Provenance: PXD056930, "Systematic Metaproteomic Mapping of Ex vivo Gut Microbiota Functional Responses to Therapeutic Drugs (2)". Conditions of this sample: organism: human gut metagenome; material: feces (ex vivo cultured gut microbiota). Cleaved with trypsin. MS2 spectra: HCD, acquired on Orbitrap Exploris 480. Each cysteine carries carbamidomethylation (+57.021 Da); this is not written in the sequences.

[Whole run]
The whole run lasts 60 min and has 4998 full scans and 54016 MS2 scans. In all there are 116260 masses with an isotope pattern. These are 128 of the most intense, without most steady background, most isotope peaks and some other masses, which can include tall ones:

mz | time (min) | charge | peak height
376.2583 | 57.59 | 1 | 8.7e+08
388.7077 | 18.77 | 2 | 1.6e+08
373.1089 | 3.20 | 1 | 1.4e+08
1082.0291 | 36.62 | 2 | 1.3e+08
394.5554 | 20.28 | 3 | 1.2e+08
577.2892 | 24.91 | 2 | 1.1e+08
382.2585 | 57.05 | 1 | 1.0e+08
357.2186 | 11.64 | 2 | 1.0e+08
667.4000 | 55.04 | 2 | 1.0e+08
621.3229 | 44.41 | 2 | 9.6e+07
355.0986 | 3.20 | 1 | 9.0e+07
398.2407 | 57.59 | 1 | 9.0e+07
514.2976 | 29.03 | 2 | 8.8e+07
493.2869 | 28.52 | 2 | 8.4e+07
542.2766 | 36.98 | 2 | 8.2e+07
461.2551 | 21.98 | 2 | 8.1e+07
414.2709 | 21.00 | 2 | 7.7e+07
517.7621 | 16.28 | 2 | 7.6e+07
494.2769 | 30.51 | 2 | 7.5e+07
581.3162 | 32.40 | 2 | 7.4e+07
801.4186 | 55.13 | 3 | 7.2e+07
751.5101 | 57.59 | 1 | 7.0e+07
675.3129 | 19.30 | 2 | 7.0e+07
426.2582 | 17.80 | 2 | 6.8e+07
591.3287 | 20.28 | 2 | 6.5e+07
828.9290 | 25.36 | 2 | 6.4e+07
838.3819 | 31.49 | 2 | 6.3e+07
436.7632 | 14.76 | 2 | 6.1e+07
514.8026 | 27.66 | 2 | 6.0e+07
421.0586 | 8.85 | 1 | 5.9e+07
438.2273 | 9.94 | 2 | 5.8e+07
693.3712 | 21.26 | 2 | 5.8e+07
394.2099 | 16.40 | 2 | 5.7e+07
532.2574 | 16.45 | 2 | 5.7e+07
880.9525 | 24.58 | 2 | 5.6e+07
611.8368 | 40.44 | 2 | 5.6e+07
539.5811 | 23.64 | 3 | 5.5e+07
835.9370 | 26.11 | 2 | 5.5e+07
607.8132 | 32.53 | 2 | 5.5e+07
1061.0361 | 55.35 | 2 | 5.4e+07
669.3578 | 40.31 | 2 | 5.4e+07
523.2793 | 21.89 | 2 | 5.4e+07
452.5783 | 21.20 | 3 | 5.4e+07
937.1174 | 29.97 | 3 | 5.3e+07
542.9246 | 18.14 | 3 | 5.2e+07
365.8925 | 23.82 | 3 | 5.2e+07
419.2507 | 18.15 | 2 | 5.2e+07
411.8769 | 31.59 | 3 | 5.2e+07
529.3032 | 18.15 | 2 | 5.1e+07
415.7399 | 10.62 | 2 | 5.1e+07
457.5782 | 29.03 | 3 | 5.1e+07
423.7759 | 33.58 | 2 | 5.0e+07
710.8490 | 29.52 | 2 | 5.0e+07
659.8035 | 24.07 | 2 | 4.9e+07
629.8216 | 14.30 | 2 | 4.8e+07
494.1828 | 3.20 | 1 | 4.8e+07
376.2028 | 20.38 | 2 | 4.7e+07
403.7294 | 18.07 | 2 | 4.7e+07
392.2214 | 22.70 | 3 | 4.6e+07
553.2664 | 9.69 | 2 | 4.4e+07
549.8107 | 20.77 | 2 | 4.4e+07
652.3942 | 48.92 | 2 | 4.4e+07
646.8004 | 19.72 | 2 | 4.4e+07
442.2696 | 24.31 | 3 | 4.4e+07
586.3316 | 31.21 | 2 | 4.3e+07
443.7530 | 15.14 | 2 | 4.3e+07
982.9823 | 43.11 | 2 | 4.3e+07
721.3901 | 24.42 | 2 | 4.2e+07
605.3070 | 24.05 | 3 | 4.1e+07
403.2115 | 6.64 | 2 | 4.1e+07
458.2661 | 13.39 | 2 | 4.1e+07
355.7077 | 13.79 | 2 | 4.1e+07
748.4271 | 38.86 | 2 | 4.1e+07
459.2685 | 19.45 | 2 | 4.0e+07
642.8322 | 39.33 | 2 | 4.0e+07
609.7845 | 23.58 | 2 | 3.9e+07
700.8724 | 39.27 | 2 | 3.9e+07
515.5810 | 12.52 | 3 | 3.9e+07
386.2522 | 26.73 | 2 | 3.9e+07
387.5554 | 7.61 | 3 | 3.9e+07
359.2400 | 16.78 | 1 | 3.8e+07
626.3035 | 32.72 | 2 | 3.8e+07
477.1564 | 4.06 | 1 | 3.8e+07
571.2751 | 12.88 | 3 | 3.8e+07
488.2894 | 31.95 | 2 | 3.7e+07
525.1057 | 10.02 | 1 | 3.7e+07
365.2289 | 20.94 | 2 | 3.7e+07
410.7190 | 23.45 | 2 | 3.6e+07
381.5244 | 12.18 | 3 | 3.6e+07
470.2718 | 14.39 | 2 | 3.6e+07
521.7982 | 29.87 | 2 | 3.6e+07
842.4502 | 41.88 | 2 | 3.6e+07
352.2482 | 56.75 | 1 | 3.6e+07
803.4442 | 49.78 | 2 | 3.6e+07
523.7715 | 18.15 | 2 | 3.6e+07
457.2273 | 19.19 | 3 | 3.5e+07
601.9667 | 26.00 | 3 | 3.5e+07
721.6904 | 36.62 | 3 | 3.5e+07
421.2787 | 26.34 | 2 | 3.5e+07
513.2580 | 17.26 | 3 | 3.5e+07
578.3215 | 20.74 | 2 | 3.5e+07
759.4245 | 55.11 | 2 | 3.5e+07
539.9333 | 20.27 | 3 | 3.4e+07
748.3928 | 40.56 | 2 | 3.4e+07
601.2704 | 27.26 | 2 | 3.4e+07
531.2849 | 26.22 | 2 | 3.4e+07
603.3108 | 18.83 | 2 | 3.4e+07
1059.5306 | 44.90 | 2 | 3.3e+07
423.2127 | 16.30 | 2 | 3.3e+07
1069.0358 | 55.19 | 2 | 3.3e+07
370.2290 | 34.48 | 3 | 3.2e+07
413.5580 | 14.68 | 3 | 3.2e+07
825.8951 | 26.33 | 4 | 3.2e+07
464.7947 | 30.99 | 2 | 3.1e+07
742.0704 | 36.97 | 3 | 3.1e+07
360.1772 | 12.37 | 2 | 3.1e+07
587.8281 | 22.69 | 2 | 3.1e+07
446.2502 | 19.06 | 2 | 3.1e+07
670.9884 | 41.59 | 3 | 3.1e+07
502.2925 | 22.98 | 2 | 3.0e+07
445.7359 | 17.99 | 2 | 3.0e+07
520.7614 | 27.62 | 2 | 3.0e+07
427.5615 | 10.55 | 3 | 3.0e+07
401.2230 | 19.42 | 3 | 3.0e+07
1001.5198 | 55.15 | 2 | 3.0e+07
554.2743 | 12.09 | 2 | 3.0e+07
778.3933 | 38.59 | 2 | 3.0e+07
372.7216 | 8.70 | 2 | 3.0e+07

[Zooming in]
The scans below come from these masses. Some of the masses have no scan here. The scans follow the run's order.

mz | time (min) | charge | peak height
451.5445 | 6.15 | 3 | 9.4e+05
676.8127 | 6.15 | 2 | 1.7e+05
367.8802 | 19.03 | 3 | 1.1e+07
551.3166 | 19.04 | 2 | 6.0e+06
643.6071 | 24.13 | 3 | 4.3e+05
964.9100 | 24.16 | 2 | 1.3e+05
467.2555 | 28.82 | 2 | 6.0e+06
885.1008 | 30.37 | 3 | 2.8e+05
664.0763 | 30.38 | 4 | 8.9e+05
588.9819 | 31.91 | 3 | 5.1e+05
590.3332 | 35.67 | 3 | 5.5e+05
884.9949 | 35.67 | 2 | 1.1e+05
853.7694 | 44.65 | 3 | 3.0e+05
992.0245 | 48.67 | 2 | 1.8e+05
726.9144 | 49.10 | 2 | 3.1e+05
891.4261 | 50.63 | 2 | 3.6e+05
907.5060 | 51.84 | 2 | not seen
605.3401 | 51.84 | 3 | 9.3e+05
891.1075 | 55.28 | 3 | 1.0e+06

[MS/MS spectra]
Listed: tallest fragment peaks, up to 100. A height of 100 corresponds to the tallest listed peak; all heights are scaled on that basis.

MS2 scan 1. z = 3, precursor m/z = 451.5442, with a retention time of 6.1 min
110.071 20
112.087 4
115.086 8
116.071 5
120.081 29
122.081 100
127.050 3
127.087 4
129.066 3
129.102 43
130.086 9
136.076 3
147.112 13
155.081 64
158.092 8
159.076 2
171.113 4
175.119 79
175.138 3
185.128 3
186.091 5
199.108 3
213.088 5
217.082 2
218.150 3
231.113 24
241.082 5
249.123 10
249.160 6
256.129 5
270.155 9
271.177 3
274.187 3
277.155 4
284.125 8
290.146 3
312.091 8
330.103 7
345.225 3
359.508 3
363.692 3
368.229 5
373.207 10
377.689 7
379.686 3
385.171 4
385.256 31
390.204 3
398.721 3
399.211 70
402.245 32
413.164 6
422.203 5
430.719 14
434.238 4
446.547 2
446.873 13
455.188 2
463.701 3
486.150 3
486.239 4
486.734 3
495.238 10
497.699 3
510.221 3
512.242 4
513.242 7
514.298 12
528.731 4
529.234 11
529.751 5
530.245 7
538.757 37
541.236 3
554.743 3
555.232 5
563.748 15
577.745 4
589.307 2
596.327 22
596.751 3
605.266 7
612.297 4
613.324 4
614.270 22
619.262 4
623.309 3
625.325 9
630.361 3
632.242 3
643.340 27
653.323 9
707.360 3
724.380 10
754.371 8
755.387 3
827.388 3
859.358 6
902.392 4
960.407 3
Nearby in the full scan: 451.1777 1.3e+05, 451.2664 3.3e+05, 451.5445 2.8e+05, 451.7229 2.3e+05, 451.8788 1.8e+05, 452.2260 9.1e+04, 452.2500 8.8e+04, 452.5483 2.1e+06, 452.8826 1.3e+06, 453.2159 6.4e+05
Matched peaks:
y1	175.119
y2	290.146
y5	589.307
y6^2	373.207
y7^2	430.719
y8^2	495.238
y9^2	538.757
y9^3	359.508
y10^2	612.297
y1-17	158.092
y7-17^2	422.203
y8-18^2	486.239
y8-17^2	486.734
y9-18^2	529.751
y9-17^2	530.245
a2	249.123
Imm-R-17	112.087
Imm-F	120.081
Proposed peptide: EFSEDRGNKDR (confident)

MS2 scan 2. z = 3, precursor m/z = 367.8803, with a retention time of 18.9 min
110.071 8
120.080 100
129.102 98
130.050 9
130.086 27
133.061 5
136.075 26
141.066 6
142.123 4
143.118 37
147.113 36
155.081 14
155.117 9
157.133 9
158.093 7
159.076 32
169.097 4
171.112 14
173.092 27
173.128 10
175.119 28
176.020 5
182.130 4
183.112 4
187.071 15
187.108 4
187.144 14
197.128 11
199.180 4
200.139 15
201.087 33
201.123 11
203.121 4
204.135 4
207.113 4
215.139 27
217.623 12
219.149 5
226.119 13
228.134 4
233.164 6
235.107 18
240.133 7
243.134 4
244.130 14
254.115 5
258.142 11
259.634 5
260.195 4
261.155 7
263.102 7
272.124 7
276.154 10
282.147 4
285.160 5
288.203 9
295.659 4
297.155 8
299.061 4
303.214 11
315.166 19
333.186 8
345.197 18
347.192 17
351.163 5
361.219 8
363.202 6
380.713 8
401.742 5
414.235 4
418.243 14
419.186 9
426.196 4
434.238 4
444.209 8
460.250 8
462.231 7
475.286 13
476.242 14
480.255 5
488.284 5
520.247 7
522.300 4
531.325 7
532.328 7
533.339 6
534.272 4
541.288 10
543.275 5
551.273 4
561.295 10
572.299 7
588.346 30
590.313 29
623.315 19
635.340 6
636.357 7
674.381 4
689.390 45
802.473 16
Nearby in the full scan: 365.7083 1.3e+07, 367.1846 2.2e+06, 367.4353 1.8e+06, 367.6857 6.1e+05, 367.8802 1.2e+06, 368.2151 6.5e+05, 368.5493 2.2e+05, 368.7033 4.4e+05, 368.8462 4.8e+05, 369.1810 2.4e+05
Matched peaks:
y1	147.113
y2	303.214
y3	418.243
y4	531.325
y5	588.346
y6	689.390
y6^2	345.197
y7	802.473
y7^2	401.742
b2	171.112
y1-18	129.102
y1-17	130.086
b3-18	282.147
a2	143.118
Proposed peptide: VAELTGLDRK (confident)
Likely interfering peptide: AKDFEDAVDKAEK/4 at m/z 367.18, with b2 200.139, y2 276.154, b3 315.166, y3 347.192, b4 462.231, y4 475.286, y5 590.313

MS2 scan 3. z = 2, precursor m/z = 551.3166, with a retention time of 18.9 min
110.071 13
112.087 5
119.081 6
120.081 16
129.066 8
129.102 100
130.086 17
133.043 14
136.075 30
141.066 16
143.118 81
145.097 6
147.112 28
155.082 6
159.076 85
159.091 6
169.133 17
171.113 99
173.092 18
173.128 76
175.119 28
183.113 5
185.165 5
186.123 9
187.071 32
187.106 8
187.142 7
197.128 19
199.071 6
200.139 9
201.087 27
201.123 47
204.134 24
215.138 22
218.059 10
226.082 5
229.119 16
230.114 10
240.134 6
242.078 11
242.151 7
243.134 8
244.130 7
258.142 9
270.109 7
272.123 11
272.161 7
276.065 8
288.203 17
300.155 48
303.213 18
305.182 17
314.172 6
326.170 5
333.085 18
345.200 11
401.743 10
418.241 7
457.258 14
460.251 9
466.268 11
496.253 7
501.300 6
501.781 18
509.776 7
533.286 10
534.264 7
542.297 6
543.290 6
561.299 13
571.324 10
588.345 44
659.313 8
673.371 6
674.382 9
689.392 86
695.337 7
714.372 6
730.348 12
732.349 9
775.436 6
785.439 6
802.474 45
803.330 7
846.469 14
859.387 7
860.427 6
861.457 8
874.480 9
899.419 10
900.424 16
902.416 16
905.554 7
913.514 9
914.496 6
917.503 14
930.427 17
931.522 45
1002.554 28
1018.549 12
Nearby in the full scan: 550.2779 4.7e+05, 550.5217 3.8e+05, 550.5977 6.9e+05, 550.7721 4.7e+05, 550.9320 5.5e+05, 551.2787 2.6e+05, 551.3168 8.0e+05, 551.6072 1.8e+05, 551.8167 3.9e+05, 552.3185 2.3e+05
Same neutral mass as scan 2, at another charge and at about the same time. The peaks in common include that scan's y1, y2, y3, y5, y6, y6^2, y7 and y7^2.
Matched peaks:
y1	147.112
y2	303.213
y3	418.241
y5	588.345
y6	689.392
y6^2	345.200
y7	802.474
y7^2	401.743
y8	931.522
y8^2	466.268
y9	1002.554
y9^2	501.781
b2	171.113
b3	300.155
y1-18	129.102
y1-17	130.086
y5-17	571.324
y8-18	913.514
y8-17	914.496
y8-18^2	457.258
a2	143.118
a3	272.161
internal AEL	314.172
Imm-R-17	112.087
Proposed peptide: VAELTGLDRK (confident)
Likely interfering peptide: DAGCDLTAGQKEVTGK/3 at m/z 550.60, with b2 187.071, y2 204.134, y3 305.182, y8 846.469, y9 917.503, y10 1018.549

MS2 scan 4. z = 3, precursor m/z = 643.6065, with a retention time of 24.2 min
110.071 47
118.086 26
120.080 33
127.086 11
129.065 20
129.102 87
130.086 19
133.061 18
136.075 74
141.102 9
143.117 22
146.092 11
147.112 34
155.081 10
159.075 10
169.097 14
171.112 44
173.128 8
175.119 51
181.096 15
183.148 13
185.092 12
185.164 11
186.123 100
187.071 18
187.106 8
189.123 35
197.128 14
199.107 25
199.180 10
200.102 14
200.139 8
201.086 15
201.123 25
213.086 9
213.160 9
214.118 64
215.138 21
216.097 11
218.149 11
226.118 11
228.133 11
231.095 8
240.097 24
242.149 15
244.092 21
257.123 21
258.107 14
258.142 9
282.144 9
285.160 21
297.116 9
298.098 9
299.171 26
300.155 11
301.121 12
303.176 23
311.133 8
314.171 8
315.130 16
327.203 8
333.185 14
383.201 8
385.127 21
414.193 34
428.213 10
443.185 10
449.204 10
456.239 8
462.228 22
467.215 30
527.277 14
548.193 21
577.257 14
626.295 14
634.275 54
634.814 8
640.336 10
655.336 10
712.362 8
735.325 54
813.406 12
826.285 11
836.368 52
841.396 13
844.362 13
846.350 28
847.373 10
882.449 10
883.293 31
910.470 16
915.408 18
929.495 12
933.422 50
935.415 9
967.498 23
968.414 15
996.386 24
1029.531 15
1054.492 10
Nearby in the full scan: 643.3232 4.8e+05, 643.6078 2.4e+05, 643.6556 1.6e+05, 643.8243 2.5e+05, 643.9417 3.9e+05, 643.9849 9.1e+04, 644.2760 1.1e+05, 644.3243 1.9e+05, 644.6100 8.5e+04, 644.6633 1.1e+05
Matched peaks:
y1	175.119
y3	333.185
y4	462.228
y5	577.257
y6	634.275
y7	735.325
y8	836.368
y9	933.422
y9^2	467.215
b3	385.127
b4	548.193
b6	826.285
b7	883.293
b8	996.386
y9-18	915.408
internal PTT-18	282.144
internal PTT	300.155
internal YDGL	449.204
Imm-H	110.071
Imm-Y	136.075
Proposed peptide: SCHYYDGLPTTGDETGR (confident)

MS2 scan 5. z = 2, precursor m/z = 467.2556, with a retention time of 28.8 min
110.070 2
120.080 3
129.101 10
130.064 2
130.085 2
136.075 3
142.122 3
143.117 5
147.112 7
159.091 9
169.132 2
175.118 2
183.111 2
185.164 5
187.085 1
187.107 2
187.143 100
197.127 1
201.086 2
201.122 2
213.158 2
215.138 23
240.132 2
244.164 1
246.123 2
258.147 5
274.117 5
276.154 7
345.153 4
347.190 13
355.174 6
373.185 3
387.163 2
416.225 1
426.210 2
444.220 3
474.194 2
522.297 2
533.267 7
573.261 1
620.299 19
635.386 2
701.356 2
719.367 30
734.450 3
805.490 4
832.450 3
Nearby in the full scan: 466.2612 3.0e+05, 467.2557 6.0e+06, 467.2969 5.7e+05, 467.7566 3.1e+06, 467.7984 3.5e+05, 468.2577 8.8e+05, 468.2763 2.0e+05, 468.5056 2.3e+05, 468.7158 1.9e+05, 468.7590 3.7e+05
Matched peaks:
y1	147.112
y2	276.154
y3	347.190
y4	533.267
y5	620.299
y6	719.367
y7	832.450
b2	215.138
y1-18	129.101
y1-17	130.085
y6-18	701.356
b2-18	197.127
a2	187.143
internal LV-28	185.164
internal VS	187.107
internal AE	201.086
internal LV	213.158
internal SW-28	246.123
internal SW	274.117
internal SWA	345.153
internal VSW-18	355.174
internal VSW	373.185
internal WAE	387.163
internal VSWA	444.220
internal SWAE	474.194
Imm-W	159.091
Proposed peptide: TLVSWAEK (confident)

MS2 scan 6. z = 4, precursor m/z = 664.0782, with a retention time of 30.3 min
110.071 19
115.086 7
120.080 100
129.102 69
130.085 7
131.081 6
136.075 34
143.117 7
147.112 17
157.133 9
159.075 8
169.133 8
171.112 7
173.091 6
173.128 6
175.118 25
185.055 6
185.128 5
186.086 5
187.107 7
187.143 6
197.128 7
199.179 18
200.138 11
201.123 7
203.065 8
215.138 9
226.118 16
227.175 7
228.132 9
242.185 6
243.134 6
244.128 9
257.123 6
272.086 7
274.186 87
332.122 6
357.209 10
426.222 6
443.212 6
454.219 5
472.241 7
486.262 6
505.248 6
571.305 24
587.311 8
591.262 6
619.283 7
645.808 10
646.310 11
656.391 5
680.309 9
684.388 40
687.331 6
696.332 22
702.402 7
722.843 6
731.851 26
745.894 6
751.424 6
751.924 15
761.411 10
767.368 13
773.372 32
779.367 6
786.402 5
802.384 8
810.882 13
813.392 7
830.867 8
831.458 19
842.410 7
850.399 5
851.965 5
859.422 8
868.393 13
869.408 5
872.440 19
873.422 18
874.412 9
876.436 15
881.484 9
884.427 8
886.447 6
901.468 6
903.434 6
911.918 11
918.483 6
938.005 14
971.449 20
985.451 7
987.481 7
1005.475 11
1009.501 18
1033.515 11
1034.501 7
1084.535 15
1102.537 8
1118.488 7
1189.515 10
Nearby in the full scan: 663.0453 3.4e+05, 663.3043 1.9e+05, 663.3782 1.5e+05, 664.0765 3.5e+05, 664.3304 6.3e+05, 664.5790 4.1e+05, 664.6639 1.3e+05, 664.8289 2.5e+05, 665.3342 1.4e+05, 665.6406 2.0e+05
Matched peaks:
y1	175.118
y2	274.186
y4	486.262
y5	587.311
y7	773.372
y8	872.440
y9	1009.501
y9^2	505.248
y12^2	645.808
y13^2	696.332
y14^2	731.851
y15^2	767.368
y16^2	810.882
y17^2	868.393
y18^2	911.918
y19^2	985.451
b2	242.185
b3	357.209
b4	472.241
b5	571.305
b6	684.388
b7	831.458
b8	918.483
b9	1033.515
y13-18^2	687.331
y14-18^2	722.843
b8-17	901.468
b10-18	1102.537
a6	656.391
internal SA-28	131.081
internal SA	159.075
internal AT	173.091
internal SD-18	185.055
internal SD	203.065
internal AAT-18	226.118
internal AAT	244.128
internal LDDV	443.212
Imm-H	110.071
Imm-F	120.080
y12^2 13C	646.310
Proposed peptide: KLDDVIFSDSAATSGHHVGETPDVR (confident)

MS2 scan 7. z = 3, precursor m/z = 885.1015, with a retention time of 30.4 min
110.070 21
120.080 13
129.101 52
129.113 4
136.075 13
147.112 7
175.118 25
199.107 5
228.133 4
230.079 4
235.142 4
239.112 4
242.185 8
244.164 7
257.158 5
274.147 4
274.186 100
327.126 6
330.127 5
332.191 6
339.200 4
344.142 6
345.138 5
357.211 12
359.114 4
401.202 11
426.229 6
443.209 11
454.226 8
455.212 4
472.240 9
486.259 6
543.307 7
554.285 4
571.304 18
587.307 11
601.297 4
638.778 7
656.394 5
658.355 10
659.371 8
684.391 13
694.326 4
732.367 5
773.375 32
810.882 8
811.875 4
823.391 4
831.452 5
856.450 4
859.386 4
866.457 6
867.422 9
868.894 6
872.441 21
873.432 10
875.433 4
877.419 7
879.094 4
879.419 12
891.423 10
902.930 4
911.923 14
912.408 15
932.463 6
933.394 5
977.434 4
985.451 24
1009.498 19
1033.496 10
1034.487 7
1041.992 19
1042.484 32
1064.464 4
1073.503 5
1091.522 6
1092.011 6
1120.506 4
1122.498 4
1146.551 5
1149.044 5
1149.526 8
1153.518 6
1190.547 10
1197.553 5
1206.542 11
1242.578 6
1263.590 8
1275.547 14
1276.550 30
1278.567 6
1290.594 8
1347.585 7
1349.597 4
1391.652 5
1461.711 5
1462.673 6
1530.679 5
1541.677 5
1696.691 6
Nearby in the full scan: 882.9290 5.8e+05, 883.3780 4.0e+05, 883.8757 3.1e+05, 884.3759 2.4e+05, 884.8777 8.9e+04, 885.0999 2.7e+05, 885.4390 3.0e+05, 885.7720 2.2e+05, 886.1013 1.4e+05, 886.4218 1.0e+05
The same neutral mass as scan 6, at another charge and at about the same time. Shared peaks include scan 6's y4, y5, y7, y8, y9, y16^2, y18^2 and y19^2.
Matched peaks:
y1	175.118
y2	274.186
y4	486.259
y5	587.307
y7	773.375
y8	872.441
y9	1009.498
y10	1146.551
y12	1290.594
y13	1391.652
y14	1462.673
y16^2	810.882
y18^2	911.923
y19^2	985.451
y20^2	1041.992
y21^2	1091.522
y22^2	1149.044
y23^2	1206.542
b2	242.185
b3	357.211
b4	472.240
b5	571.304
b6	684.391
b7	831.452
b17^2	891.423
b23^2	1190.547
y2-17	257.158
y17-18^2	859.386
y20-17^2	1033.496
y23-18^2	1197.553
b3-18	339.200
b4-18	454.226
b4-17	455.212
b5-17	554.285
a5	543.307
a6	656.394
precursor-18^3	879.094
precursor-17^3	879.419
internal TP	199.107
internal DDV	330.127
internal LDD	344.142
internal DSAA	345.138
internal LDDV	443.209
Imm-H	110.070
Imm-F	120.080
Imm-R	129.113
Proposed peptide: KLDDVIFSDSAATSGHHVGETPDVR (confident)

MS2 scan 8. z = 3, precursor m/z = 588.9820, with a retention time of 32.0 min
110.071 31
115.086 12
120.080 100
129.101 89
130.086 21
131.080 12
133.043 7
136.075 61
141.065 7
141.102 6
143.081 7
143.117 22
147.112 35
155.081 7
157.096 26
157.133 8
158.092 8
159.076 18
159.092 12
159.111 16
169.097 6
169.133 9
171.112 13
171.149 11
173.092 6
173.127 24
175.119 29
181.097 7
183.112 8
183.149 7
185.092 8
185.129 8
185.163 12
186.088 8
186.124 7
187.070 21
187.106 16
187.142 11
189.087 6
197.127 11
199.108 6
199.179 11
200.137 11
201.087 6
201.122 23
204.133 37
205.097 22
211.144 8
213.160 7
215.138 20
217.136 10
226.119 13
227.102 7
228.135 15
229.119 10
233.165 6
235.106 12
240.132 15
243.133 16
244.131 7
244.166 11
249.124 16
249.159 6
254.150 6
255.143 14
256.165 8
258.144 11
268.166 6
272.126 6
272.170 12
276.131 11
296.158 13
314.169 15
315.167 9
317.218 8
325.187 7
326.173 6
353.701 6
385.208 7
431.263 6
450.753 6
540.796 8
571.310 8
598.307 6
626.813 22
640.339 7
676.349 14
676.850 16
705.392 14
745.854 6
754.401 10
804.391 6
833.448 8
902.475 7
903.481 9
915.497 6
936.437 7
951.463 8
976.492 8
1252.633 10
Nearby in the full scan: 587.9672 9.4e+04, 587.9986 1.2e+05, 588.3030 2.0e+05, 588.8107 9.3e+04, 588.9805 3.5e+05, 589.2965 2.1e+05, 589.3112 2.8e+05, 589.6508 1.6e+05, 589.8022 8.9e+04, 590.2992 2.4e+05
Matched peaks:
y1	147.112
y2	204.133
y3	317.218
y3^2	159.111
y4	431.263
y10^2	540.796
y11^2	598.307
y12	1252.633
y12^2	626.813
y13^2	676.349
y15^2	754.401
b2	159.076
b3	258.144
b4	315.167
y1-18	129.101
y1-17	130.086
y2-18	186.124
y2-17	187.106
b2-18	141.065
b3-18	240.132
a2	131.080
internal SVG-18	226.119
internal SVG	244.131
internal VGV	256.165
internal VGN(+0.98)	272.126
Imm-H	110.071
y13^2 13C	676.850
Proposed peptide: ASVGVVGN(+0.98)GDHNLINIGK (fairly confident)

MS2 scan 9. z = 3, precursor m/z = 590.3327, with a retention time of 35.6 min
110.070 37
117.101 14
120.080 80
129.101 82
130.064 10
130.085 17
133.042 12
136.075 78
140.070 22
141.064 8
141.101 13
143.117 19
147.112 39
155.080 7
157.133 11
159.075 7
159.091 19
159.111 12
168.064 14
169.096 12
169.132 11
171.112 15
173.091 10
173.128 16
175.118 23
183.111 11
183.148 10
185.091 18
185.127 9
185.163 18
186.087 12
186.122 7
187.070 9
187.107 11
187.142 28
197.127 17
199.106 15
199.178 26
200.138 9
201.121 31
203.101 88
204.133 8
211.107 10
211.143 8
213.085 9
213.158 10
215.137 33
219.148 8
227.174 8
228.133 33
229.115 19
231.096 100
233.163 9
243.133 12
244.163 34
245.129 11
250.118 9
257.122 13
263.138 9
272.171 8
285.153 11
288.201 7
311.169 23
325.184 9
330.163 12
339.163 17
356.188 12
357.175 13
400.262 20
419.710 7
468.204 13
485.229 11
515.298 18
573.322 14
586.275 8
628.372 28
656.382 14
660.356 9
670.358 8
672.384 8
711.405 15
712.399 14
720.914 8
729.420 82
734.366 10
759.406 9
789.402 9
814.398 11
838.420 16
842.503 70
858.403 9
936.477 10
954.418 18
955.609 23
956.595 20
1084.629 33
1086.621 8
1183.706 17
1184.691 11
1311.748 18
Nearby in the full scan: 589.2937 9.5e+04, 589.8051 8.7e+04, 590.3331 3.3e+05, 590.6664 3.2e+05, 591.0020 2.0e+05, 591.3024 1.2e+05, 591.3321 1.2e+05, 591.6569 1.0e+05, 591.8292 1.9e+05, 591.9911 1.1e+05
Matched peaks:
y1	147.112
y2	244.163
y3	400.262
y4	515.298
y5	628.372
y6	729.420
y7	842.503
y9	1084.629
y10	1183.706
y12	1311.748
y12^2	656.382
b2	231.096
b3	330.163
b6	586.275
b8	814.398
y1-18	129.101
y1-17	130.085
y6-18	711.405
y6-17	712.399
b2-18	213.085
a2	203.101
internal GAV	228.133
internal QGA	257.122
internal VQG	285.153
internal EVQ-18	339.163
internal VQGA	356.188
internal EVQ	357.175
Proposed peptide: TEVQGAVEIITIDRPK (confident)

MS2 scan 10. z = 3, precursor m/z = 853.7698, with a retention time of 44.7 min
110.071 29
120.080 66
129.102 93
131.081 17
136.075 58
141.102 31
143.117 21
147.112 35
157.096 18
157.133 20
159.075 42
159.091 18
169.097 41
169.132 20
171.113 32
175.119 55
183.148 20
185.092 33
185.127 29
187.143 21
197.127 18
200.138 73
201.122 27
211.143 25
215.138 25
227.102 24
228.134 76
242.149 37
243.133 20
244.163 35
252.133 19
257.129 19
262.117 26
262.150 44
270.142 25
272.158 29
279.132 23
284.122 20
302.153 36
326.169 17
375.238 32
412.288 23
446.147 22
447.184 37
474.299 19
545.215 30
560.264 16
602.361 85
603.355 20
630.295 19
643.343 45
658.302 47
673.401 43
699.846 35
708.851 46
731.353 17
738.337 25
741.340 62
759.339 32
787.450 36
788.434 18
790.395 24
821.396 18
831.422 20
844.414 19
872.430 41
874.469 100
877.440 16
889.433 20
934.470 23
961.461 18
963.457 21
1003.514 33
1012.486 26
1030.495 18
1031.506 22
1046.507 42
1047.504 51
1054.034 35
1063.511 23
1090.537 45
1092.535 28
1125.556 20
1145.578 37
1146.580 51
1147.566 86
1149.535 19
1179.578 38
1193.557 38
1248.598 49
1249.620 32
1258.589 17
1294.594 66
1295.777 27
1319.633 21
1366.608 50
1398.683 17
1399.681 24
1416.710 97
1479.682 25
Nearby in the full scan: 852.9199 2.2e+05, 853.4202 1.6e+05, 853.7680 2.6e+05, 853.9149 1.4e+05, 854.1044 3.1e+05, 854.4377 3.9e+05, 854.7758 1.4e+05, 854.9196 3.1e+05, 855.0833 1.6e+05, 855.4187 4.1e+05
Matched peaks:
y1	175.119
y2	262.150
y3	375.238
y4	474.299
y6	602.361
y7	673.401
y8	787.450
y9	874.469
y10	1003.514
y11	1090.537
y12	1147.566
y13	1248.598
y14	1319.633
y15	1416.710
y15^2	708.851
b2	159.075
b3	272.158
b10	1030.495
y15-18	1398.683
y15-17	1399.681
y15-18^2	699.846
b10-18	1012.486
b11-18	1125.556
a2	131.081
a3	244.163
internal GAV	228.134
internal PAT-18	252.133
internal PAT	270.142
internal PMGC	446.147
internal PMGCV	545.215
internal PMGCVL	658.302
b10 13C	1031.506
Proposed peptide: SAIPMGCVLTLPATGSESNAGAVISR (confident)

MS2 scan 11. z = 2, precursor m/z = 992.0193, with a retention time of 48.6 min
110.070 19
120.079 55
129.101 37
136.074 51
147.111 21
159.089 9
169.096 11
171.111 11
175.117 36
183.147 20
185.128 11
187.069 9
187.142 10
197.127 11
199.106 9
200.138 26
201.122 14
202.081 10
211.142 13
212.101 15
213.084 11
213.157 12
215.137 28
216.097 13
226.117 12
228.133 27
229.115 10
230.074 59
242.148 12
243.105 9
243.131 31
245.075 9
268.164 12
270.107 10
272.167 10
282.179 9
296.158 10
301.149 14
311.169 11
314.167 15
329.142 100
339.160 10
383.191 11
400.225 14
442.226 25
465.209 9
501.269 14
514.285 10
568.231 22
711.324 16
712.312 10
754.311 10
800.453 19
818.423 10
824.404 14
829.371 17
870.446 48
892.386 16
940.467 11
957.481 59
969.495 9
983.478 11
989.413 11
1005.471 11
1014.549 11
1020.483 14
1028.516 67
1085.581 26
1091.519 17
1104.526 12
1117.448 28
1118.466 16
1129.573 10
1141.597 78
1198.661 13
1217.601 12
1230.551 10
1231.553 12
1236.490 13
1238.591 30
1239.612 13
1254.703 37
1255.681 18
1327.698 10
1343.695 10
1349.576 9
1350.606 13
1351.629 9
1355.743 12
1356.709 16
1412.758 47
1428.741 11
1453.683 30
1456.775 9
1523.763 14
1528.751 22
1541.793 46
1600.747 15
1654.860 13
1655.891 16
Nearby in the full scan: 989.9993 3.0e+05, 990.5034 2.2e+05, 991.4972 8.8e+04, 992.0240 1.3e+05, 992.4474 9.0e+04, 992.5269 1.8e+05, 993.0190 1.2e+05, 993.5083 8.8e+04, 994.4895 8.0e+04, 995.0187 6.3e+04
Matched peaks:
y1	175.117
y7	870.446
y8	957.481
y9	1028.516
y10	1141.597
y12	1355.743
y13	1412.758
y14	1541.793
y15	1654.860
b2	230.074
b3	329.142
b4	442.226
y14-18	1523.763
b7-18	711.324
b7-17	712.312
b8-18	824.404
a2	202.081
a3	301.149
Imm-W	159.089
Proposed peptide: NDVIEGTIIASPWNNLAR (confident)

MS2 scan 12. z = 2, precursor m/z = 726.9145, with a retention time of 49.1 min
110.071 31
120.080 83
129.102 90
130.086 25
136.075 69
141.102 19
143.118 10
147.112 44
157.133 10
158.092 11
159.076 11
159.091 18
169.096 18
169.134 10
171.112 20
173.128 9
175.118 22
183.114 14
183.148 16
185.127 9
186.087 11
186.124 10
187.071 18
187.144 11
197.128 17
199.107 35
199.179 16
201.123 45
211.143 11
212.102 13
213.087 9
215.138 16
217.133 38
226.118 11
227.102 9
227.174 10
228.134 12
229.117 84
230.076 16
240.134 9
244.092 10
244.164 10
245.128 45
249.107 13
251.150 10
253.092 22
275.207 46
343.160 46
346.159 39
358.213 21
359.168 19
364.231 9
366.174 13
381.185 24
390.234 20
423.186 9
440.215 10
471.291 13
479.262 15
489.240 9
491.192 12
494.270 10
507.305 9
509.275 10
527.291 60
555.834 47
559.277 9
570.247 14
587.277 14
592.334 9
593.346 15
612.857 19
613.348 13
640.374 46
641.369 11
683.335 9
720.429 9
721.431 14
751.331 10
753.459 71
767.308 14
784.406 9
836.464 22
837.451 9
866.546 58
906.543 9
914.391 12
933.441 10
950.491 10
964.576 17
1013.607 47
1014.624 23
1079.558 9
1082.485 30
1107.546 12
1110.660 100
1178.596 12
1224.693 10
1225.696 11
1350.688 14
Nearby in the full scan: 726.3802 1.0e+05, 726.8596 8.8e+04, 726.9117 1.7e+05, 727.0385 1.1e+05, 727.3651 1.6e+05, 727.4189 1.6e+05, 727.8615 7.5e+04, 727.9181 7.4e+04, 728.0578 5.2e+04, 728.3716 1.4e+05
Matched peaks:
y1	147.112
y2	275.207
y3	390.234
y4	527.291
y5	640.374
y6	753.459
y7	866.546
y8	1013.607
y8^2	507.305
y9	1110.660
y9^2	555.834
y10^2	612.857
b2	229.117
b3	343.160
b4	440.215
b5	587.277
y1-18	129.102
y1-17	130.086
y4-18	509.275
b4-17	423.186
b6-17	683.335
a2	201.123
internal IL-28	199.179
internal NP	212.102
internal PF-28	217.133
internal IL	227.174
internal DN	230.076
internal PF	245.128
internal LH	251.150
internal HD	253.092
internal PFI	358.213
internal NPF	359.168
internal LLH	364.231
internal LHD	366.174
internal HDK	381.185
internal PFIL	471.291
internal LLHD	479.262
internal LHDK	494.270
internal PFILLH	721.431
Imm-H	110.071
Imm-F	120.080
Proposed peptide: LDNPFILLHDKK (confident)

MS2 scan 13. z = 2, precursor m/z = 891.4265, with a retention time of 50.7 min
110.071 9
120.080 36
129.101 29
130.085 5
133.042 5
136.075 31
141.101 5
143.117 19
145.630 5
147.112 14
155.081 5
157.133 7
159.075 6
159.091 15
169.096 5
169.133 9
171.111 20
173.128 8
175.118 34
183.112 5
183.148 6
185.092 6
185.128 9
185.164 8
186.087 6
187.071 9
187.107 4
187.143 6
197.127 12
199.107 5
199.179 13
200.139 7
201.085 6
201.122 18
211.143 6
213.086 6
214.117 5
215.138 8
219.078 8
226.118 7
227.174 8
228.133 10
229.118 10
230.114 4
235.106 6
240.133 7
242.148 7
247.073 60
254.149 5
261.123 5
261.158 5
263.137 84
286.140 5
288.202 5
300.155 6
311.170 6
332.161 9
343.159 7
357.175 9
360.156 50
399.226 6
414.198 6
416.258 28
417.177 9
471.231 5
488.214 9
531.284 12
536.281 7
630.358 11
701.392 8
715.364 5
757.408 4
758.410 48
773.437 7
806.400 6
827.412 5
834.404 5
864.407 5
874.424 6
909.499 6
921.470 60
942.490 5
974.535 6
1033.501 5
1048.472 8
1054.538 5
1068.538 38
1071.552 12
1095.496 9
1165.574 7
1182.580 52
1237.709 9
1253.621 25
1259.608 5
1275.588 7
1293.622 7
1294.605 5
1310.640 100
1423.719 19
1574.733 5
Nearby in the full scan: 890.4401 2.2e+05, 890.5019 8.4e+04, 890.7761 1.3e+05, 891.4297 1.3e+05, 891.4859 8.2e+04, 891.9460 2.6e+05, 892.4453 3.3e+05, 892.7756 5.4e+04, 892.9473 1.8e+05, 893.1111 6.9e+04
Matched peaks: none
Proposed peptide: none found

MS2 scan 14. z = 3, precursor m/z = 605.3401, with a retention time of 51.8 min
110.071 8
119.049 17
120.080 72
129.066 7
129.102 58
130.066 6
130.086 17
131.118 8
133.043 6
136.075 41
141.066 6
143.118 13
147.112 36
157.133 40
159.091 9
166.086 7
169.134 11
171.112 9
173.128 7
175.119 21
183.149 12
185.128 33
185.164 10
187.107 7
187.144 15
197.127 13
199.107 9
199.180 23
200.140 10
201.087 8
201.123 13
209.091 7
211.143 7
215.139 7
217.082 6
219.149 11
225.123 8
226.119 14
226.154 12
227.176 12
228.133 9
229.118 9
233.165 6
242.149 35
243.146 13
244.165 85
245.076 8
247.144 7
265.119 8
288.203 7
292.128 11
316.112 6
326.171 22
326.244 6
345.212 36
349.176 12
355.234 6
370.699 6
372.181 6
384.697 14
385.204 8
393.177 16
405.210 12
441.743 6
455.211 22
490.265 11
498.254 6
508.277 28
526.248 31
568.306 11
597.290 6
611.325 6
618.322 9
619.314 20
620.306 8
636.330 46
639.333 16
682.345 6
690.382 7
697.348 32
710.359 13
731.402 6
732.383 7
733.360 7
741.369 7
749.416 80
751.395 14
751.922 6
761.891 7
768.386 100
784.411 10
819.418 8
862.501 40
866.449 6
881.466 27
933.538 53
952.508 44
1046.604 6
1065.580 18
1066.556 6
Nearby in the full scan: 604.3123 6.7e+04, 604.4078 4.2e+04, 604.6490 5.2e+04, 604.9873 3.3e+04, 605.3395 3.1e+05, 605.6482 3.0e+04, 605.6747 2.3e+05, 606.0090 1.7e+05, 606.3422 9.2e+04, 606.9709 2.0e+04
Matched peaks:
y1	147.112
y2	244.165
y3	345.212
y4	508.277
y5	636.330
y6	749.416
y7	862.501
y8	933.538
b2	243.146
b5	568.306
b6	697.348
b6^2	349.176
b7	768.386
b7^2	384.697
b8	881.466
b9	952.508
b10	1065.580
y1-18	129.102
y1-17	130.086
y2-18	226.154
y4-18	490.265
y5-18	618.322
y5-17	619.314
y6-18	731.402
y6-17	732.383
b2-17	226.119
internal AL-28	157.133
internal TP-28	171.112
internal PL-28	183.149
internal AL	185.128
internal TP	199.107
internal IL-28	199.180
internal EA	201.087
internal LD-28	201.123
internal PL	211.143
internal DE-28	217.082
internal IL	227.176
internal LD	229.118
internal LQ	242.149
internal DE	245.076
internal YT	265.119
internal QY	292.128
internal DEA	316.112
internal PLD	326.171
internal ILQ	355.234
internal EALA	385.204
internal QYT	393.177
internal LQY	405.210
internal PLDE	455.211
internal PLDEA	526.248
internal PLDEAL	639.333
Imm-Y	136.075
Proposed peptide: NKPLDEALAILQYTPK (confident)

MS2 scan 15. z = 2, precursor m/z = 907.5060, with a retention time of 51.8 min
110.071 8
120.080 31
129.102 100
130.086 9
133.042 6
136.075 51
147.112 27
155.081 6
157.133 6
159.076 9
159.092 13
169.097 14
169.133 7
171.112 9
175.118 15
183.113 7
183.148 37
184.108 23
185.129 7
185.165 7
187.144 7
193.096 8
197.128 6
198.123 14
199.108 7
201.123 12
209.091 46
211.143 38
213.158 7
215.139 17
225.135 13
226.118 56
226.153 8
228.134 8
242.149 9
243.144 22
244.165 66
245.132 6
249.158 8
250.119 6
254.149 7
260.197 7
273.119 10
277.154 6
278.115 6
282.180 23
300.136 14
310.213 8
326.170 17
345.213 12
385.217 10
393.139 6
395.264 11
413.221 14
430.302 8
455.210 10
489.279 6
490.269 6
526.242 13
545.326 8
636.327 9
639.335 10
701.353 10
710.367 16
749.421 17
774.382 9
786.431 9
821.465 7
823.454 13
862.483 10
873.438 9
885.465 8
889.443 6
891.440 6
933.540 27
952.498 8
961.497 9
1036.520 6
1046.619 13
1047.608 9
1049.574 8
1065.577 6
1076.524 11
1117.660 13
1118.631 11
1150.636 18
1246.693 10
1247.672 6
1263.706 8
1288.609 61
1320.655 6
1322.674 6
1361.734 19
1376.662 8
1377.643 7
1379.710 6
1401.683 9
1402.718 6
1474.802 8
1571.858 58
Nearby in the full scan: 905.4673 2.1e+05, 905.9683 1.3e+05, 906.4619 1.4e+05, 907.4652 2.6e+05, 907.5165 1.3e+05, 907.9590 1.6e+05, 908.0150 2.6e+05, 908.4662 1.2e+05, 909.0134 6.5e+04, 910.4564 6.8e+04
Same neutral mass as scan 14, at another charge and at about the same time. Shared peaks include scan 14's b9, b10, y1, y2, y3, y5, y6 and y8.
Matched peaks:
y1	147.112
y2	244.165
y3	345.213
y5	636.327
y6	749.421
y8	933.540
y9	1046.619
y10	1117.660
y11	1246.693
y12	1361.734
y13	1474.802
y14	1571.858
y14^2	786.431
b2	243.144
b9	952.498
b10	1065.577
y1-18	129.102
y1-17	130.086
y2-18	226.153
y4-18	490.269
b2-18	225.135
b2-17	226.118
internal PLD	326.170
internal PLDE	455.210
internal PLDEAL	639.335
Imm-Y	136.075
Proposed peptide: NKPLDEALAILQYTPK (confident)

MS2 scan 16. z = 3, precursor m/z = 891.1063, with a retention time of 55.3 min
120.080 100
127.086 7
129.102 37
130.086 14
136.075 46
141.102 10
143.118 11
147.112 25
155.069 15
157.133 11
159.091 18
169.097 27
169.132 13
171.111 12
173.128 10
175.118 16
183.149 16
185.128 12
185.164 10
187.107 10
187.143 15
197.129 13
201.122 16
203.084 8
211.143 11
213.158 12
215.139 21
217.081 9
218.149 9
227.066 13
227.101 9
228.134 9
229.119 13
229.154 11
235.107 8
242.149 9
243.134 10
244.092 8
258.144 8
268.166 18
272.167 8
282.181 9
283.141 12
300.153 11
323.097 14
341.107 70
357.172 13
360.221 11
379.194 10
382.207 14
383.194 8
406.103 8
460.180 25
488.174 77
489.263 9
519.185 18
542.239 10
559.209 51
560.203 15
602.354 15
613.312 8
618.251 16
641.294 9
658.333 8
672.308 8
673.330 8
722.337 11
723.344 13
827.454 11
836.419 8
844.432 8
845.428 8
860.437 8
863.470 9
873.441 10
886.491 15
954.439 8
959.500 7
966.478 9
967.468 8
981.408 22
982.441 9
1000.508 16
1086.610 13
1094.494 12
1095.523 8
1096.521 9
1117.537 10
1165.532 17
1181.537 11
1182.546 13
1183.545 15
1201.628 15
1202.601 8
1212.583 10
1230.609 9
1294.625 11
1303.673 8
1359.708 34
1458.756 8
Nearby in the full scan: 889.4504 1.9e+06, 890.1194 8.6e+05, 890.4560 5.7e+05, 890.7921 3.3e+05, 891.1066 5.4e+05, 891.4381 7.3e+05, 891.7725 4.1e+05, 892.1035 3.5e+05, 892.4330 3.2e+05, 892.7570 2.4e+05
Matched peaks:
y1	147.112
y2	218.149
y4	360.221
y5	489.263
y6	602.354
y9	886.491
y11	1086.610
y12	1201.628
y14	1359.708
y15	1458.756
y20^2	1000.508
b2	244.092
b3	341.107
b4	488.174
b5	559.209
b6	672.308
y1-18	129.102
y1-17	130.086
y2-17	201.122
b2-17	227.066
b3-18	323.097
a4	460.180
internal VGT	258.144
internal PAV	268.166
internal ALP	282.181
internal PAVN	382.207
internal PAVNC	542.239
Imm-F	120.080
Proposed peptide: ENN(-17.03)FALPAVNCVGTDSINAVLEAAAK (tentative) / EN(-17.03)NFALPAVNCVGTDSINAVLEAAAK (doubtful)

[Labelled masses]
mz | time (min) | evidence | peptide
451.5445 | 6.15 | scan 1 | EFSEDRGNKDR
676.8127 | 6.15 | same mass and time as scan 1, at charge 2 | EFSEDRGNKDR
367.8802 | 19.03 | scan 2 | VAELTGLDRK
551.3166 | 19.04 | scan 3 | VAELTGLDRK
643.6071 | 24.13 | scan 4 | SCHYYDGLPTTGDETGR
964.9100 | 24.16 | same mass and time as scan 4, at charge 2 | SCHYYDGLPTTGDETGR
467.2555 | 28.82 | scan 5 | TLVSWAEK
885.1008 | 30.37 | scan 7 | KLDDVIFSDSAATSGHHVGETPDVR
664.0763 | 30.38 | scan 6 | KLDDVIFSDSAATSGHHVGETPDVR
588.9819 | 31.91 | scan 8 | ASVGVVGN(+0.98)GDHNLINIGK
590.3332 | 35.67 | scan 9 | TEVQGAVEIITIDRPK
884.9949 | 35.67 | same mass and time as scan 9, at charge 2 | TEVQGAVEIITIDRPK
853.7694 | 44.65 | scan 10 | SAIPMGCVLTLPATGSESNAGAVISR
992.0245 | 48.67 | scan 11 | NDVIEGTIIASPWNNLAR
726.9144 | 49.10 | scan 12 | LDNPFILLHDKK
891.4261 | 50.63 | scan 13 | not assigned
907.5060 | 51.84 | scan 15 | NKPLDEALAILQYTPK
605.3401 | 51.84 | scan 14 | NKPLDEALAILQYTPK
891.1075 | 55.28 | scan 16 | ENN(-17.03)FALPAVNCVGTDSINAVLEAAAK (uncertain)